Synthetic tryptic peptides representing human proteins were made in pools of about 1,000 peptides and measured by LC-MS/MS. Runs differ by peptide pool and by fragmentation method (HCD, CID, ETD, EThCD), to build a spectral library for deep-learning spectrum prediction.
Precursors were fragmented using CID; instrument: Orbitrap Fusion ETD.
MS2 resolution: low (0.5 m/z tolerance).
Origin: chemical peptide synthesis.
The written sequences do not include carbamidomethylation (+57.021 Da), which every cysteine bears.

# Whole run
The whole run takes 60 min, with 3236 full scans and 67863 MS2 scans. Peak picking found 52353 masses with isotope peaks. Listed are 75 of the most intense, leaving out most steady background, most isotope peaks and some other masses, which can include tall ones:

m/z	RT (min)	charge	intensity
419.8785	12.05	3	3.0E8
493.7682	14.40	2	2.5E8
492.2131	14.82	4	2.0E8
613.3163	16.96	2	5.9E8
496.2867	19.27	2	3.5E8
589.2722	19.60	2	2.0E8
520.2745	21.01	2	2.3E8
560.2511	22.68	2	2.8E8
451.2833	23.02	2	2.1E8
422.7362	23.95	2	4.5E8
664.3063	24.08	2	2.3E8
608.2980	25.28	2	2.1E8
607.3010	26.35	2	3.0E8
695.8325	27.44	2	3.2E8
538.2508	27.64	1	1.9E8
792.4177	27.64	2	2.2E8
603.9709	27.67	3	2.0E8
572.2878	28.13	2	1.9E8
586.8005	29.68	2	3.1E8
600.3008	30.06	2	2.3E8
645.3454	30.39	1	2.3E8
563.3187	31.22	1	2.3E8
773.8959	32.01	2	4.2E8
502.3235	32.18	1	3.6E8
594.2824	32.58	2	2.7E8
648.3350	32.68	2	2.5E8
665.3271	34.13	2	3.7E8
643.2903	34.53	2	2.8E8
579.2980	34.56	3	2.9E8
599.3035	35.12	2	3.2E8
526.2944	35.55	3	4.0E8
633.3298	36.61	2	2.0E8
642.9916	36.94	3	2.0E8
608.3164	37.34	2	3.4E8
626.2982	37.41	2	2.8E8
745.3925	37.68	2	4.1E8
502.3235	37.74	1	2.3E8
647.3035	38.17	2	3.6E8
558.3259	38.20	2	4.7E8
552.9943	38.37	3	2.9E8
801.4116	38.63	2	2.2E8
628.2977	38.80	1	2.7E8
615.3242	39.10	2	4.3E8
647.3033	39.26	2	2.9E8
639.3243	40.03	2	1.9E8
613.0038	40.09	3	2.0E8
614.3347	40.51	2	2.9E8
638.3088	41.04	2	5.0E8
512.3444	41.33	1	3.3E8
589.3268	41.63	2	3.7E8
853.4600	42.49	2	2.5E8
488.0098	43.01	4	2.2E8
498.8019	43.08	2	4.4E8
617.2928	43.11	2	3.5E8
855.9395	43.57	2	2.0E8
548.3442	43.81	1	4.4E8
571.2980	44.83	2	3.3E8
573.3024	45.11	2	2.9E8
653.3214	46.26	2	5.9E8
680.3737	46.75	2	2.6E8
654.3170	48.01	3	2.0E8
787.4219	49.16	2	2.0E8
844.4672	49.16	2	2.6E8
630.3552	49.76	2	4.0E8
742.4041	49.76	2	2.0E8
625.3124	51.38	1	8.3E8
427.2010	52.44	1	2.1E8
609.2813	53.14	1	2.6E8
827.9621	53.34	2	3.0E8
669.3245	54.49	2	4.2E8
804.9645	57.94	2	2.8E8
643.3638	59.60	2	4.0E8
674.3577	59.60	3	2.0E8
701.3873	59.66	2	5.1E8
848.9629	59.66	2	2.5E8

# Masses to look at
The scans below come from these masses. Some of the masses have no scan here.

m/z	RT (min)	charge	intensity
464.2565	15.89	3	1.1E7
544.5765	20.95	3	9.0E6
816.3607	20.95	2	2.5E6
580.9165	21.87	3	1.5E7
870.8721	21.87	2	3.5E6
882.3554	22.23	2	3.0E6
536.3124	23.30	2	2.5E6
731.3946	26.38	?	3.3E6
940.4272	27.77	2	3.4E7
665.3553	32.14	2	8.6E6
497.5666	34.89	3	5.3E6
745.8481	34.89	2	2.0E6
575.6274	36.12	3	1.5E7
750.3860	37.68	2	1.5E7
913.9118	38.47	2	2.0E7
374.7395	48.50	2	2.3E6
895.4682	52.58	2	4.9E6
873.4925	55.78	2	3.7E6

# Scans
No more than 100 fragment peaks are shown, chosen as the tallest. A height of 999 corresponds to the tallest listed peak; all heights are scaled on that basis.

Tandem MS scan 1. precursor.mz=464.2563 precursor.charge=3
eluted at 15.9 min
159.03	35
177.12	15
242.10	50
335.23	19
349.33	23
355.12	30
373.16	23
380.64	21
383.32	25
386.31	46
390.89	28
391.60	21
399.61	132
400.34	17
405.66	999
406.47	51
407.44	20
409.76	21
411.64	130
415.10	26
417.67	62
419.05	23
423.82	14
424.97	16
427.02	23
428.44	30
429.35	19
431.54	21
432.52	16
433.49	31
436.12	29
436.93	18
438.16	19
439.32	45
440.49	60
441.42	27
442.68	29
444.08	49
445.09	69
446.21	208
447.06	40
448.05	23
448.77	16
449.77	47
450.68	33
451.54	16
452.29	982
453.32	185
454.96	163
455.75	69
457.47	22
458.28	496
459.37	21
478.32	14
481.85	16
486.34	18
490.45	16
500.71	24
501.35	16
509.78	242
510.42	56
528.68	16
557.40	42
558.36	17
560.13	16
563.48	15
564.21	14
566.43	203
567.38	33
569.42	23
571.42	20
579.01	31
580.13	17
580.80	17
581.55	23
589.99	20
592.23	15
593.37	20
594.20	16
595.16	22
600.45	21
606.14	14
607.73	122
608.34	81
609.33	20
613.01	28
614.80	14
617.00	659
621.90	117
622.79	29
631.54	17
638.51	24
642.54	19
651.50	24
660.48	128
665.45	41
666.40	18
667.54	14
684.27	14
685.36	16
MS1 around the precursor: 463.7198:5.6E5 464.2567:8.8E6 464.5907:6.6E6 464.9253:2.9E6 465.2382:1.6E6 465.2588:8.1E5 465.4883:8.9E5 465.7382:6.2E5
Candidate: ASTLLAHQRVHTG
Estimated probability: 0.99
Assignments: y5 = 569.42; y9^2 = 509.78; y10^2 = 566.43; y11^2 = 617.00; y12^2 = 660.48; b4 = 373.16; b11^3 = 405.66; b8^2 or y11^3 = 411.64; b11^2 or y11-H2O^2 = 607.73; parent-H2O^3 = 458.28

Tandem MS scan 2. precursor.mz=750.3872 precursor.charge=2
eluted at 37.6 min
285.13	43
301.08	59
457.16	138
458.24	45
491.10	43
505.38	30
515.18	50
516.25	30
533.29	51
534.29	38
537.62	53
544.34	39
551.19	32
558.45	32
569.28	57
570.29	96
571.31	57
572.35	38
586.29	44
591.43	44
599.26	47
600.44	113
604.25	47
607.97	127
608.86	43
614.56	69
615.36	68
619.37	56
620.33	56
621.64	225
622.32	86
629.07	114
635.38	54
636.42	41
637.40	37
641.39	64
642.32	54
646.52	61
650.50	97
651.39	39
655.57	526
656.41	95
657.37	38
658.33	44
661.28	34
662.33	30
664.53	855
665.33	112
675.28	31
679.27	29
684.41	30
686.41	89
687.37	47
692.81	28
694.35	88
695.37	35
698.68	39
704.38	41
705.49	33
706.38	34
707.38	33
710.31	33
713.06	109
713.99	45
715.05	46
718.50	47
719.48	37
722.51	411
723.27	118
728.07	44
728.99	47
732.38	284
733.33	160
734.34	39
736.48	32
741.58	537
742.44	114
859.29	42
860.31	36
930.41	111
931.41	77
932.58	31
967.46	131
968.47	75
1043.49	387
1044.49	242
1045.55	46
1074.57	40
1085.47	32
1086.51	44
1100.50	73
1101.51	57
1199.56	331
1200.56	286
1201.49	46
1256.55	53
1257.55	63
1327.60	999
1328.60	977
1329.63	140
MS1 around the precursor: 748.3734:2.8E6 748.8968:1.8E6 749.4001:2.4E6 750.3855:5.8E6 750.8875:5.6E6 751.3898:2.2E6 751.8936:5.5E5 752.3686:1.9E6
Candidate: FHTFPQTAIGVGAPG
Estimated probability: 0.99
Assignments: y4 = 301.08; y6 = 457.16; y7 = 570.29; y8 = 641.39; y11 = 967.46; b2 = 285.13; b4 = 533.29; b7 = 859.29; b8 = 930.41; b9 = 1043.49; b10 = 1100.50; b11 = 1199.56; b11^2 = 600.44; b12 = 1256.55; b12^2 = 629.07; b13 = 1327.60; b13^2 = 664.53; b14^2 = 713.06; b4-H2O = 515.18; parent-H2O^2 = 741.58; y6 M+1 = 458.24; b8 M+1 = 931.41; y11 M+1 = 968.47; b9 M+1 = 1044.49; b10 M+1 = 1101.51; b11 M+1 = 1200.56; b13 M+1 = 1328.60

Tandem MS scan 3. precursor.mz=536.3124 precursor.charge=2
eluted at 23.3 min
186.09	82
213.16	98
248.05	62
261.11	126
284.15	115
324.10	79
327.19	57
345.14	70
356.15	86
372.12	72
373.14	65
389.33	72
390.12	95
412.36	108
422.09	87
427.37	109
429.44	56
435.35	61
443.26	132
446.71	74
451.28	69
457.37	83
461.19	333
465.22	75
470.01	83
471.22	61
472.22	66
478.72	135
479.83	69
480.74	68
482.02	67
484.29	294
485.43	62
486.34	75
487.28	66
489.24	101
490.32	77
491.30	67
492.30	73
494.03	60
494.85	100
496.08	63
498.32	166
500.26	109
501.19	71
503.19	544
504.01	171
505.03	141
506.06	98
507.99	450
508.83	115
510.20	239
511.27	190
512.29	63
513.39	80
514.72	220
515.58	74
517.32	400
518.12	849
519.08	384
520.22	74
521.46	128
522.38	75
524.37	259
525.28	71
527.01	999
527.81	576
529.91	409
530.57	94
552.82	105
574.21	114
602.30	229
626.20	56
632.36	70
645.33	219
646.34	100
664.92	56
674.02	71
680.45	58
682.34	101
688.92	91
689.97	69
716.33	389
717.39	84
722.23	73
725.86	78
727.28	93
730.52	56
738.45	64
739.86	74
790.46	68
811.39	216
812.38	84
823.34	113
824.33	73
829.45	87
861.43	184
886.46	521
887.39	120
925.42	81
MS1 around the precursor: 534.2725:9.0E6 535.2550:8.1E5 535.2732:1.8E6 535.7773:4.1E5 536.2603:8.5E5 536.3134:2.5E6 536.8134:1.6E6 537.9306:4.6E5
Candidate: GKGLAAALENK
Estimated probability: 0.99
Assignments: y2 = 261.11; y3 = 390.12; y4 = 503.19; y5 = 574.21; y6 = 645.33; y7 = 716.33; y8 = 829.45; y9 = 886.46; y10^2 = 507.99; b2 = 186.09; b4 = 356.15; b5 = 427.37; b6 = 498.32; b8 = 682.34; b9 = 811.39; b10 = 925.42; y3-H2O = 372.12; parent-H2O^2 = 527.01; y4 M+1 = 504.01; y6 M+1 = 646.34; y7 M+1 = 717.39; y9 M+1 = 887.39

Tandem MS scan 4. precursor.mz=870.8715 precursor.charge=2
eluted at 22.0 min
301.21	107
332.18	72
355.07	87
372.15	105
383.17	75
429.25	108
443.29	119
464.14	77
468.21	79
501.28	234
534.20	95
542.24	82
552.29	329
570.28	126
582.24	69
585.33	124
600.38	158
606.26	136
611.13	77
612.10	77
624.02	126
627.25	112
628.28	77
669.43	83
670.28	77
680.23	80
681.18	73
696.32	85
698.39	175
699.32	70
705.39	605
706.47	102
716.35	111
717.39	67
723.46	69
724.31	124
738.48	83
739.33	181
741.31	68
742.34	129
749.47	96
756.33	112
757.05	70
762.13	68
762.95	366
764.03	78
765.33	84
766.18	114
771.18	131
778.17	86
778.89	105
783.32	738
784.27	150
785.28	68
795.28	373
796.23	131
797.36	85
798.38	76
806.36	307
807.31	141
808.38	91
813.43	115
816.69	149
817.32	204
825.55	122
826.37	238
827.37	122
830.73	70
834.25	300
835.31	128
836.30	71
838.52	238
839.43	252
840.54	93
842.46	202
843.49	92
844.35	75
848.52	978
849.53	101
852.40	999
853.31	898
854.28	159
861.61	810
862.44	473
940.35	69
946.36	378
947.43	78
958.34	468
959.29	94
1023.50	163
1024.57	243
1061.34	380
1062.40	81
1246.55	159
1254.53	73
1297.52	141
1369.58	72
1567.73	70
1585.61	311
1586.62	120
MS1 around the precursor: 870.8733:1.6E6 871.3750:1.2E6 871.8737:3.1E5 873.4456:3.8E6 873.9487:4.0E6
Candidate: SEDYGKDYPSSENLH
Estimated probability: 0.99
Assignments: y3 = 383.17; y7 = 783.32; y8 = 946.36; y9 = 1061.34; y11 = 1246.55; y11^2 = 624.02; y12^2 = 705.39; y13^2 = 762.95; b3 = 332.18; b5 = 552.29; b6 = 680.23; b7 = 795.28; b8 = 958.34; b14 = 1585.61; y5-NH3 = 582.24; y7-H2O = 765.33; b5-H2O = 534.20; b7-NH3 = 778.17; b8-H2O = 940.35; b14-H2O = 1567.73; parent-H2O^2 = 861.61; y7 M+1 = 784.27; b7 M+1 = 796.23; y8 M+1 = 947.43; b8 M+1 = 959.29; y9 M+1 = 1062.40; b14 M+1 = 1586.62

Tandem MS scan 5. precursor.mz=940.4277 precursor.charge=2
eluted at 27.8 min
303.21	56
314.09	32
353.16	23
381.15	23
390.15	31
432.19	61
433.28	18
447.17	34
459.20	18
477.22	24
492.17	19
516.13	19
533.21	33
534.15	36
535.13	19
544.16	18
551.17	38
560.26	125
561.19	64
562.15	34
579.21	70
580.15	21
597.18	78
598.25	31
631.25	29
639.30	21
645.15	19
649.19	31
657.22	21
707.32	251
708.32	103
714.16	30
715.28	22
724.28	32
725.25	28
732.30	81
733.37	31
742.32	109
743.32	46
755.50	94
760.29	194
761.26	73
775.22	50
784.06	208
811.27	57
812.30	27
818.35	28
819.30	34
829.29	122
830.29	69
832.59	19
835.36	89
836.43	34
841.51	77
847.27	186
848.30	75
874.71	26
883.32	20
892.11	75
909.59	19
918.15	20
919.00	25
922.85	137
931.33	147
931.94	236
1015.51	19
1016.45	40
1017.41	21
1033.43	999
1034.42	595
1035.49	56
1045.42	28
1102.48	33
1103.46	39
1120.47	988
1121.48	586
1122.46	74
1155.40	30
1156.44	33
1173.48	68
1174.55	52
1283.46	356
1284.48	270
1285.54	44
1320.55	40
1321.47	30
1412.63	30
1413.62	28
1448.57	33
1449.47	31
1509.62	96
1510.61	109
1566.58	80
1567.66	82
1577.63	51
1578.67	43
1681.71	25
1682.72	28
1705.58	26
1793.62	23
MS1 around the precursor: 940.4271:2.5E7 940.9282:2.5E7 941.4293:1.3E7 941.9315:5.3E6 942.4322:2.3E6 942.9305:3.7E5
Candidate: PTDGPEYSPTQFQEQR
Estimated probability: 0.99
Assignments: y2 = 303.21; y3 = 432.19; y4 = 560.26; y5 = 707.32; y6 = 835.36; y8 = 1033.43; y9 = 1120.47; y10 = 1283.46; y11 = 1412.63; y12 = 1509.62; y12^2 = 755.50; y13 = 1566.58; y13^2 = 784.06; y14 = 1681.71; b3 = 314.09; b6 = 597.18; b7 = 760.29; b8 = 847.27; b10 = 1045.42; b11 = 1173.48; b12 = 1320.55; b13 = 1448.57; b14 = 1577.63; b15 = 1705.58; y6-NH3 = 818.35; y8-H2O = 1015.51; y8-NH3 = 1016.45; y9-H2O = 1102.48; y9-NH3 = 1103.46; b4-H2O = 353.16; b6-H2O = 579.21; b7-H2O = 742.32; b8-H2O = 829.29; b11-H2O = 1155.40; b11-NH3 = 1156.44; a7 = 732.30; a8 = 819.30; parent-H2O^2 = 931.33; y3 M+1 = 433.28; b6 M+1 = 598.25; y5 M+1 = 708.32; b7-H2O M+1 = 743.32; b7 M+1 = 761.26; b8-H2O M+1 = 830.29; y6 M+1 = 836.43; b8 M+1 = 848.30; y8 M+1 = 1034.42; y9 M+1 = 1121.48; b11 M+1 = 1174.55; y10 M+1 = 1284.48; b12 M+1 = 1321.47; y11 M+1 = 1413.62; b13 M+1 = 1449.47; y12 M+1 = 1510.61; y13 M+1 = 1567.66; b14 M+1 = 1578.67; y14 M+1 = 1682.72

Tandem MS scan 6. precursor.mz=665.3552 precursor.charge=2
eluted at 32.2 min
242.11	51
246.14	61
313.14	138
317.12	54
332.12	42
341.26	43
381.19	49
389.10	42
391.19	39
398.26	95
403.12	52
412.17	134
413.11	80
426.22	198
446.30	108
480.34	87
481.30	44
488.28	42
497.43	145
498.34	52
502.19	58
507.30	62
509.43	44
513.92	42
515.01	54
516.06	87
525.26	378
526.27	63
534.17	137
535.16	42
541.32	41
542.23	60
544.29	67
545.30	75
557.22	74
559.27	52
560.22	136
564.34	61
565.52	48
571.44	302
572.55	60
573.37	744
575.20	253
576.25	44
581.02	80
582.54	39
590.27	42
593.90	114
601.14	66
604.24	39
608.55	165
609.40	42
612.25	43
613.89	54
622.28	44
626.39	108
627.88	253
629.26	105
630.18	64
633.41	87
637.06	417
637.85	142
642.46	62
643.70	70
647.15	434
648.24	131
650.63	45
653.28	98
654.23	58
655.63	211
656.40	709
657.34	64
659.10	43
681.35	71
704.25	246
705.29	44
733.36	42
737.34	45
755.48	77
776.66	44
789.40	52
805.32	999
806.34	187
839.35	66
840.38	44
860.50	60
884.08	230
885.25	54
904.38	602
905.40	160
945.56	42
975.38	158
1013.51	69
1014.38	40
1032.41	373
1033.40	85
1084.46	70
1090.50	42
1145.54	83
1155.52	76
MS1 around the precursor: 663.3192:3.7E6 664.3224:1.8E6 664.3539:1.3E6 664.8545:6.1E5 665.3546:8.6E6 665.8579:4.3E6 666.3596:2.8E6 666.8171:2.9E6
Candidate: LALGAVTEEEAAR
Estimated probability: 0.99
Assignments: y2 = 246.14; y3 = 317.12; y4 = 446.30; y5 = 575.20; y6 = 704.25; y7 = 805.32; y8 = 904.38; y9 = 975.38; y10 = 1032.41; y11 = 1145.54; y11^2 = 573.37; b5 = 426.22; b6 = 525.26; b7 = 626.39; b8 = 755.48; b10 = 1013.51; b11 = 1084.46; b12 = 1155.52; y5-H2O = 557.22; b6-H2O = 507.30; b8-H2O = 737.34; a5 = 398.26; parent-H2O^2 = 656.40; b6 M+1 = 526.27; y5 M+1 = 576.25; y6 M+1 = 705.29; y7 M+1 = 806.34; y8 M+1 = 905.40; y10 M+1 = 1033.40

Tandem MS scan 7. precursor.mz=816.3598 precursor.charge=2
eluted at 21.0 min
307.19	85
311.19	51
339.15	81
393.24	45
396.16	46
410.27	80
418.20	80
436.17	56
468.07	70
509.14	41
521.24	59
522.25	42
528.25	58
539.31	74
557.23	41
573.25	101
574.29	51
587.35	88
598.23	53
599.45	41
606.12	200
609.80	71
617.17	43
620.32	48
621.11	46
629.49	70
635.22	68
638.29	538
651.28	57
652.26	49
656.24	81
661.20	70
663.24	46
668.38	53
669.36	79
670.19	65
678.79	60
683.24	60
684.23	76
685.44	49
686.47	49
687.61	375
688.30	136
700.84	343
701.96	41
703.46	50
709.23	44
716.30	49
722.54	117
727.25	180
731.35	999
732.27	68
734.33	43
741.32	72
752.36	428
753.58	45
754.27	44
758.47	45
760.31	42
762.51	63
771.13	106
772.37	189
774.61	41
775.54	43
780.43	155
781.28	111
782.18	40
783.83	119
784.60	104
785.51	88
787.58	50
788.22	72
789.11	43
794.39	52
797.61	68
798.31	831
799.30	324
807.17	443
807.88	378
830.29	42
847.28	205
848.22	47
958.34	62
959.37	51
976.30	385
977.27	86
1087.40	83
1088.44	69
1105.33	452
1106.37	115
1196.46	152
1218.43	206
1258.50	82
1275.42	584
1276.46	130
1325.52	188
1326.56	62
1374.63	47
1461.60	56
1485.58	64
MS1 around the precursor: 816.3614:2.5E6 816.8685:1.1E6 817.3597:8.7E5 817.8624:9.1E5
Candidate: AVSVGLEECNHECK
Estimated probability: 0.99
Assignments: y2 = 307.19; y3 = 436.17; y4 = 573.25; y6 = 847.28; y7 = 976.30; y8 = 1105.33; y9 = 1218.43; y10 = 1275.42; y11 = 1374.63; y11^2 = 687.61; y12 = 1461.60; y12^2 = 731.35; b7 = 656.24; b11 = 1196.46; b12 = 1325.52; b13 = 1485.58; y3-H2O = 418.20; y6-NH3 = 830.29; y7-H2O = 958.34; y8-H2O = 1087.40; y10-NH3 = 1258.50; b4-H2O = 339.15; b5-H2O = 396.16; y10^2 or b7-H2O = 638.29; parent-H2O^2 = 807.17; y4 M+1 = 574.29; y6 M+1 = 848.22; y7 M+1 = 977.27; y8-H2O M+1 = 1088.44; y8 M+1 = 1106.37; y10 M+1 = 1276.46; b12 M+1 = 1326.56

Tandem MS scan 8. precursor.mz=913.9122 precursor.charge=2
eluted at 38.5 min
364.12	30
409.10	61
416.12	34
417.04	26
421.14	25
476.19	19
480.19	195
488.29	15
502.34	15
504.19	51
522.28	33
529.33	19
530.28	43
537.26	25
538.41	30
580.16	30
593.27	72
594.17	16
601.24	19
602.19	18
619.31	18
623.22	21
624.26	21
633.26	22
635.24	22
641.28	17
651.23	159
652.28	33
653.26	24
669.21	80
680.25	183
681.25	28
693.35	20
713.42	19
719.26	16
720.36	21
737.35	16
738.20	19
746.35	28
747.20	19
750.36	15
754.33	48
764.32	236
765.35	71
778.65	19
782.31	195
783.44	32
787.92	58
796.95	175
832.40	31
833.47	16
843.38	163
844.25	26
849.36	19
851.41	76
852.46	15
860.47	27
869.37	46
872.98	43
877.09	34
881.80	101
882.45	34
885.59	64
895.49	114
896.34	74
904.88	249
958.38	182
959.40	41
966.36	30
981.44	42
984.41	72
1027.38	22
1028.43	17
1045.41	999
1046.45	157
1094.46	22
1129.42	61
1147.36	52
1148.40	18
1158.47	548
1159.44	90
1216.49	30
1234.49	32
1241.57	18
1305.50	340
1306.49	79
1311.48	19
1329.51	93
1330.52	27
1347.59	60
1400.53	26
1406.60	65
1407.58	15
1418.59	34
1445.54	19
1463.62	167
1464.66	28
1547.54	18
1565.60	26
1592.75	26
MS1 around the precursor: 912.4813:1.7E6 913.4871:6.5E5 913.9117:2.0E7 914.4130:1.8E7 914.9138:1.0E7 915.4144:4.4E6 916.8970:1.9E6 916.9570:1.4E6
Candidate: YAEGTFISDYSIAM(ox)DK
Estimated probability: 0.99
Assignments: y3 = 409.10; y4 = 480.19; y5 = 593.27; y6 = 680.25; y7 = 843.38; y8 = 958.38; y9 = 1045.41; y10 = 1158.47; y11 = 1305.50; y12 = 1406.60; y13 = 1463.62; y14 = 1592.75; y14^2 = 796.95; y15^2 = 832.40; b3 = 364.12; b4 = 421.14; b5 = 522.28; b6 = 669.21; b7 = 782.31; b8 = 869.37; b9 = 984.41; b10 = 1147.36; b11 = 1234.49; b12 = 1347.59; b13 = 1418.59; b14 = 1565.60; y9-H2O = 1027.38; b5-H2O = 504.19; b6-H2O = 651.23; b7-H2O = 764.32; b8-H2O = 851.41; b9-H2O = 966.36; b10-H2O = 1129.42; b11-H2O = 1216.49; b12-H2O = 1329.51; b13-H2O = 1400.53; a7 = 754.33; parent-H2O^2 = 904.88; y5 M+1 = 594.17; b6-H2O M+1 = 652.28; y6 M+1 = 681.25; b7-H2O M+1 = 765.35; b7 M+1 = 783.44; y7 M+1 = 844.25; b8-H2O M+1 = 852.46; y8 M+1 = 959.40; y9 M+1 = 1046.45; b10 M+1 = 1148.40; y10 M+1 = 1159.44; y11 M+1 = 1306.49; b12-H2O M+1 = 1330.52; y12 M+1 = 1407.58; y13 M+1 = 1464.66

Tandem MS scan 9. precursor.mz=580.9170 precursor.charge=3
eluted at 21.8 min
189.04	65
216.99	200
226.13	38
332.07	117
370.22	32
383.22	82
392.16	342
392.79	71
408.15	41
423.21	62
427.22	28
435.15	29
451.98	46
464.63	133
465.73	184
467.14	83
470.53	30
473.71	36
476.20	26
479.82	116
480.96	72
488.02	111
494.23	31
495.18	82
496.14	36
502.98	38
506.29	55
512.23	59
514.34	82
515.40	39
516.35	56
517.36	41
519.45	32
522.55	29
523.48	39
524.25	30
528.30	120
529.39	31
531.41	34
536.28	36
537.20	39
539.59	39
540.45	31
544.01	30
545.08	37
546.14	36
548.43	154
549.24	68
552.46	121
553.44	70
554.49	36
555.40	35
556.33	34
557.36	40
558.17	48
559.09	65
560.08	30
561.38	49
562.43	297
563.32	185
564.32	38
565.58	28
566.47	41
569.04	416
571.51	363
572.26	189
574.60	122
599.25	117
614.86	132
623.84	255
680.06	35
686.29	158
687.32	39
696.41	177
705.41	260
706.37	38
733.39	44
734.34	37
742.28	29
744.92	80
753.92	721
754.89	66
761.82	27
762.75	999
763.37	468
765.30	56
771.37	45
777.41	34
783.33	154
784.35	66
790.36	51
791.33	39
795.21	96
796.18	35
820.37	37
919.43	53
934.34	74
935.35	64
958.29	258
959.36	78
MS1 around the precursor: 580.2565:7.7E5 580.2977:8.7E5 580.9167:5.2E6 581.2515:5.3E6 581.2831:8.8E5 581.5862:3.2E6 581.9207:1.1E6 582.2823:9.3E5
Same neutral mass as scan 4, at another charge and at about the same time. The peaks in common include that scan's b3, b7, b8, y3, y7, y11^2, y12^2 and y13^2.
Candidate: SEDYGKDYPSSENLH
Estimated probability: 0.99
Assignments: y3 = 383.22; y4 = 512.23; y5 = 599.25; y6 = 686.29; y7 = 783.33; y7^2 = 392.16; y8^2 = 473.71; y11^2 = 623.84; y12^2 = 705.41; y13^2 = 762.75; b2 = 216.99; b3 = 332.07; b4 = 495.18; b7 = 795.21; b8 = 958.29; b8^2 = 479.82; b9^2 = 528.30; b10^2 = 571.51; y4-H2O = 494.23; y11-H2O^2 = 614.86; y12-H2O^2 = 696.41; y13-H2O^2 = 753.92; a2 = 189.04; a4 = 467.14; y8-H2O^2 or y12-H2O^3 = 464.63; b4 M+1 = 496.14; y6 M+1 = 687.32; b7 M+1 = 796.18; b8 M+1 = 959.36

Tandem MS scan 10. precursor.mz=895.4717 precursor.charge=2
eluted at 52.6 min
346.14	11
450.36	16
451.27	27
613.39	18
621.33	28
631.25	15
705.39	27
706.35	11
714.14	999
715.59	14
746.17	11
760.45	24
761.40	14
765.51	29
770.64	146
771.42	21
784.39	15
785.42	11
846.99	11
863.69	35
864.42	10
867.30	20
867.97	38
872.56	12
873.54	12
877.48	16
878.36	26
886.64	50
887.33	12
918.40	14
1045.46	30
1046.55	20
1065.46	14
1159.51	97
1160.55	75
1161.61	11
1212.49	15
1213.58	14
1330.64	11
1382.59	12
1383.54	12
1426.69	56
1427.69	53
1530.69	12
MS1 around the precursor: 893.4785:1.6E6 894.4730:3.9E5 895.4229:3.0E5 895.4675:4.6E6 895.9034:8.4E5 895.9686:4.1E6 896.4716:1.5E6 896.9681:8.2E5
Candidate: YSLPGINFNYGLYIR
Estimated probability: 0.98
Assignments: y3 = 451.27; y5 = 621.33; y6 = 784.39; y8 = 1045.46; y9 = 1159.51; y12 = 1426.69; y12^2 = 714.14; y13^2 = 770.64; b3-H2O = 346.14; parent-H2O^2 = 886.64; y8 M+1 = 1046.55; y9 M+1 = 1160.55; y12 M+1 = 1427.69

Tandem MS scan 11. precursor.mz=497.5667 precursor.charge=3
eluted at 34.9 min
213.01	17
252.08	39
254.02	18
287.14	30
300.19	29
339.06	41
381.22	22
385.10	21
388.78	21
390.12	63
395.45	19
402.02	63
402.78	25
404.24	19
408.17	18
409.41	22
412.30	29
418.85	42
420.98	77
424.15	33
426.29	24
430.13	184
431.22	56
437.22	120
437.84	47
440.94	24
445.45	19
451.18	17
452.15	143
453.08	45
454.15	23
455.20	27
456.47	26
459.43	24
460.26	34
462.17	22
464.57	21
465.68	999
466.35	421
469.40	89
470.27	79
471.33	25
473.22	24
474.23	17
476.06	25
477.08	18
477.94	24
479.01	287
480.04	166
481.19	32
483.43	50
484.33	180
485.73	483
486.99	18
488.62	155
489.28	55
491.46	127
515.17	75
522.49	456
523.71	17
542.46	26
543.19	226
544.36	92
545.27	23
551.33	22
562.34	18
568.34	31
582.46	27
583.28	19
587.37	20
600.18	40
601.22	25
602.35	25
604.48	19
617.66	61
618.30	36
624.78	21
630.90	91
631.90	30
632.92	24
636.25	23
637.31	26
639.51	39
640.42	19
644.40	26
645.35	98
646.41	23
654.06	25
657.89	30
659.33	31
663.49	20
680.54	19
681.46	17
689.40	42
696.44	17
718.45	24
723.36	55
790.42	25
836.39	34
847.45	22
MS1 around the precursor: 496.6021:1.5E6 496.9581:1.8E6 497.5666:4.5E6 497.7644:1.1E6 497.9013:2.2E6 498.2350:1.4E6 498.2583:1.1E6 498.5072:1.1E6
Candidate: ETGCLGPSWLPHH
Estimated probability: 0.99
Assignments: y3 = 390.12; y5 = 689.40; y7^2 = 437.22; y8^2 = 465.68; y9^2 = 522.49; y11^2 = 630.90; b6 = 618.30; b4-H2O = 430.13; b5-H2O = 543.19; b9-H2O^2 = 485.73; b4-H2O M+1 = 431.22; b5-H2O M+1 = 544.36

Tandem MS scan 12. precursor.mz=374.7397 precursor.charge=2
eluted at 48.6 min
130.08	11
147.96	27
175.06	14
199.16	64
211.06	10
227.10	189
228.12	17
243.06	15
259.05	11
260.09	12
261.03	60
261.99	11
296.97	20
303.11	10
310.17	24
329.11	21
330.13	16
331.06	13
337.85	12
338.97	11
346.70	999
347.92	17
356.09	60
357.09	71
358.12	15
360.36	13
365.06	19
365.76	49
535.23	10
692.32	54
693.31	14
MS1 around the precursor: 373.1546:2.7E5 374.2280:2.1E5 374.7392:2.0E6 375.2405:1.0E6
Candidate: unknown

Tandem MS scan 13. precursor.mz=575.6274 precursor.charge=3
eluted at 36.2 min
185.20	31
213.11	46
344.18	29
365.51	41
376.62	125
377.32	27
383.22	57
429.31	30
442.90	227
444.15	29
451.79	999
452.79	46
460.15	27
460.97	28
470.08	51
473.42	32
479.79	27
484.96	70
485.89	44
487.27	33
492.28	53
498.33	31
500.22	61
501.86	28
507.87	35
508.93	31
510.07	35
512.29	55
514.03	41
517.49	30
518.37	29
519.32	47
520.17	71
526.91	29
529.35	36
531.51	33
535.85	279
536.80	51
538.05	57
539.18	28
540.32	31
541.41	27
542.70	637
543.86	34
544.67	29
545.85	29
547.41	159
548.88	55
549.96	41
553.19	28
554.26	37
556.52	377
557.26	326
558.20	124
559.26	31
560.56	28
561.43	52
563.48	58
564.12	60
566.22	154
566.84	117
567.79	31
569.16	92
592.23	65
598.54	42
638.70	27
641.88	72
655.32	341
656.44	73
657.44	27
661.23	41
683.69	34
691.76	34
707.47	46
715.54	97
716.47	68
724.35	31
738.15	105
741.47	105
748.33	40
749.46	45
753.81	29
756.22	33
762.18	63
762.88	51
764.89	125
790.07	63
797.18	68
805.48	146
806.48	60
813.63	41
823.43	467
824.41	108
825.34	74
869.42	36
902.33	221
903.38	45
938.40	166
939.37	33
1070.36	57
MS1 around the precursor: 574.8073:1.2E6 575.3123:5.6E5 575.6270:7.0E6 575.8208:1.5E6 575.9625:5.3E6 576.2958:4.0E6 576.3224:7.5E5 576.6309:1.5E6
Candidate: VPDMVIPAPGSYDVHK
Estimated probability: 0.99
Assignments: y3 = 383.22; y4 = 498.33; y5 = 661.23; y6 = 748.33; y7 = 805.48; y8 = 902.33; y8^2 = 451.79; y10^2 = 535.85; y14^2 = 764.89; y15^3 = 542.70; b6 = 655.32; b7^2 = 376.62; b8 = 823.43; y8-H2O^2 or b4 = 442.90; b6 M+1 = 656.44; y7 M+1 = 806.48; b8 M+1 = 824.41; y8 M+1 = 903.38

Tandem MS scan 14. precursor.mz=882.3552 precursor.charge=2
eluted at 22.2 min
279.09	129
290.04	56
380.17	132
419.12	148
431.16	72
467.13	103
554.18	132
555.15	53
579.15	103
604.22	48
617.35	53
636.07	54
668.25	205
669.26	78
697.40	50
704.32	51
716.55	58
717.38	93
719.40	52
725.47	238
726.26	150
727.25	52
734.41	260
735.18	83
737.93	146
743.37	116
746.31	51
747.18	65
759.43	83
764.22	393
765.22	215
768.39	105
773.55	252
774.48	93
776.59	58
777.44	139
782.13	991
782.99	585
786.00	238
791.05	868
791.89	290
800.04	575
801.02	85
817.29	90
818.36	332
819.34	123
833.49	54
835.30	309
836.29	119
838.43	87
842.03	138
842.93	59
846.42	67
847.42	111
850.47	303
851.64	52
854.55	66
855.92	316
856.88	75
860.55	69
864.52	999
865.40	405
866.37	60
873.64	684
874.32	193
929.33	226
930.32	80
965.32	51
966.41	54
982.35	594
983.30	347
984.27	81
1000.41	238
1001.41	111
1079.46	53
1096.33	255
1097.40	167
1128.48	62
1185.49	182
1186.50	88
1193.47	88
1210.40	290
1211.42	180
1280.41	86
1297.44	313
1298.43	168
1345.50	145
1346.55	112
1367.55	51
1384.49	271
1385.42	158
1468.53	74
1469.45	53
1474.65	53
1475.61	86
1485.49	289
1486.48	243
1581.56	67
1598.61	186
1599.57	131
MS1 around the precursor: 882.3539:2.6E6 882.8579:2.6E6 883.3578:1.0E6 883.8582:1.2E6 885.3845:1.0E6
Candidate: CEECGKAFNNSSTLM(ox)
Estimated probability: 0.99
Assignments: y2 = 279.09; y3 = 380.17; y4 = 467.13; y5 = 554.18; y6 = 668.25; y7 = 782.13; y8 = 929.33; y9 = 1000.41; y10 = 1128.48; y11 = 1185.49; y12 = 1345.50; y13 = 1474.65; y13^2 = 737.93; b2 = 290.04; b3 = 419.12; b4 = 579.15; b5 = 636.07; b6 = 764.22; b7 = 835.30; b8 = 982.35; b9 = 1096.33; b10 = 1210.40; b11 = 1297.44; b12 = 1384.49; b13 = 1485.49; b13^2 = 743.37; b14 = 1598.61; b14^2 = 800.04; b6-H2O = 746.31; b6-NH3 = 747.18; b7-H2O = 817.29; b8-NH3 = 965.32; b9-NH3 = 1079.46; b10-NH3 = 1193.47; b11-NH3 = 1280.41; b12-NH3 = 1367.55; b13-NH3 = 1468.53; b14-NH3 = 1581.56; parent-H2O^2 = 873.64; y5 M+1 = 555.15; y6 M+1 = 669.26; y7 M+1 = 782.99; b7 M+1 = 836.29; y8 M+1 = 930.32; b8 M+1 = 983.30; y9 M+1 = 1001.41; b9 M+1 = 1097.40; y11 M+1 = 1186.50; b10 M+1 = 1211.42; b11 M+1 = 1298.43; y12 M+1 = 1346.55; b12 M+1 = 1385.42; b13-NH3 M+1 = 1469.45; b13 M+1 = 1486.48; b14 M+1 = 1599.57

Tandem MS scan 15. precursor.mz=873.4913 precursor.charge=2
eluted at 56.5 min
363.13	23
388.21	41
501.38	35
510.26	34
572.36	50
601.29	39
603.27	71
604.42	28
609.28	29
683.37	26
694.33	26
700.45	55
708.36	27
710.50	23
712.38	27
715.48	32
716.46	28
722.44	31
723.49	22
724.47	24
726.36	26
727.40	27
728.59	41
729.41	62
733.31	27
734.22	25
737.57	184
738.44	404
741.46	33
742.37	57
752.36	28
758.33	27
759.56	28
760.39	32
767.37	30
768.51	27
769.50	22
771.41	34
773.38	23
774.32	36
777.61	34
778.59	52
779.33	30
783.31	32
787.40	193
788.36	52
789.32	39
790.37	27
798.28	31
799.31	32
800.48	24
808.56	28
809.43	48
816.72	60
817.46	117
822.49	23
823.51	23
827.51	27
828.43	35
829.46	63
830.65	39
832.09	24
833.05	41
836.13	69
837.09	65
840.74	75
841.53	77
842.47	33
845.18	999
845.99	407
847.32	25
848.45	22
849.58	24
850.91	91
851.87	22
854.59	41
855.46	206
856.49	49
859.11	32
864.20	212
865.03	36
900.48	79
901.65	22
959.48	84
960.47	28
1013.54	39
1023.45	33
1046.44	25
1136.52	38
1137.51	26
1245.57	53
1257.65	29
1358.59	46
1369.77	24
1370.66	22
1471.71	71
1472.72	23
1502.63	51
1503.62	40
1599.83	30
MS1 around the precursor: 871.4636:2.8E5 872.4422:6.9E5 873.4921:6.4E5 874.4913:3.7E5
Candidate: IVFEDELLSQALLGAK
Estimated probability: 0.99
Assignments: y4 = 388.21; y5 = 501.38; y6 = 572.36; y7 = 700.45; y8 = 787.40; y9 = 900.48; y10 = 1013.54; y12 = 1257.65; b6 = 733.31; b8 = 959.48; b9 = 1046.44; b11 = 1245.57; b12 = 1358.59; b13 = 1471.71; b15 = 1599.83; y7-NH3 = 683.37; b7-H2O = 828.43; parent-H2O^2 = 864.20; y8 M+1 = 788.36; y9 M+1 = 901.65; b8 M+1 = 960.47; b13 M+1 = 1472.72

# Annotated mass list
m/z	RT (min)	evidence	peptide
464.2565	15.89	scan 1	ASTLLAHQRVHTG
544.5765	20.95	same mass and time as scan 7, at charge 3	AVSVGLEECNHECK
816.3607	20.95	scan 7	AVSVGLEECNHECK
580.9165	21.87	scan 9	SEDYGKDYPSSENLH
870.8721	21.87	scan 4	SEDYGKDYPSSENLH
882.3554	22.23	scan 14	CEECGKAFNNSSTLM(ox)
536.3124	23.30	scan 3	GKGLAAALENK
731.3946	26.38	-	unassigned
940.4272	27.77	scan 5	PTDGPEYSPTQFQEQR
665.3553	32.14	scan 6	LALGAVTEEEAAR
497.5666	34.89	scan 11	ETGCLGPSWLPHH
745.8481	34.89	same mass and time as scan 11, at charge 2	ETGCLGPSWLPHH
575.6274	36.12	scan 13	VPDMVIPAPGSYDVHK
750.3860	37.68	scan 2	FHTFPQTAIGVGAPG
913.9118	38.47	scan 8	YAEGTFISDYSIAM(ox)DK
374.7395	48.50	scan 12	unassigned
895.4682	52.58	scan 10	YSLPGINFNYGLYIR
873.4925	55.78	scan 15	IVFEDELLSQALLGAK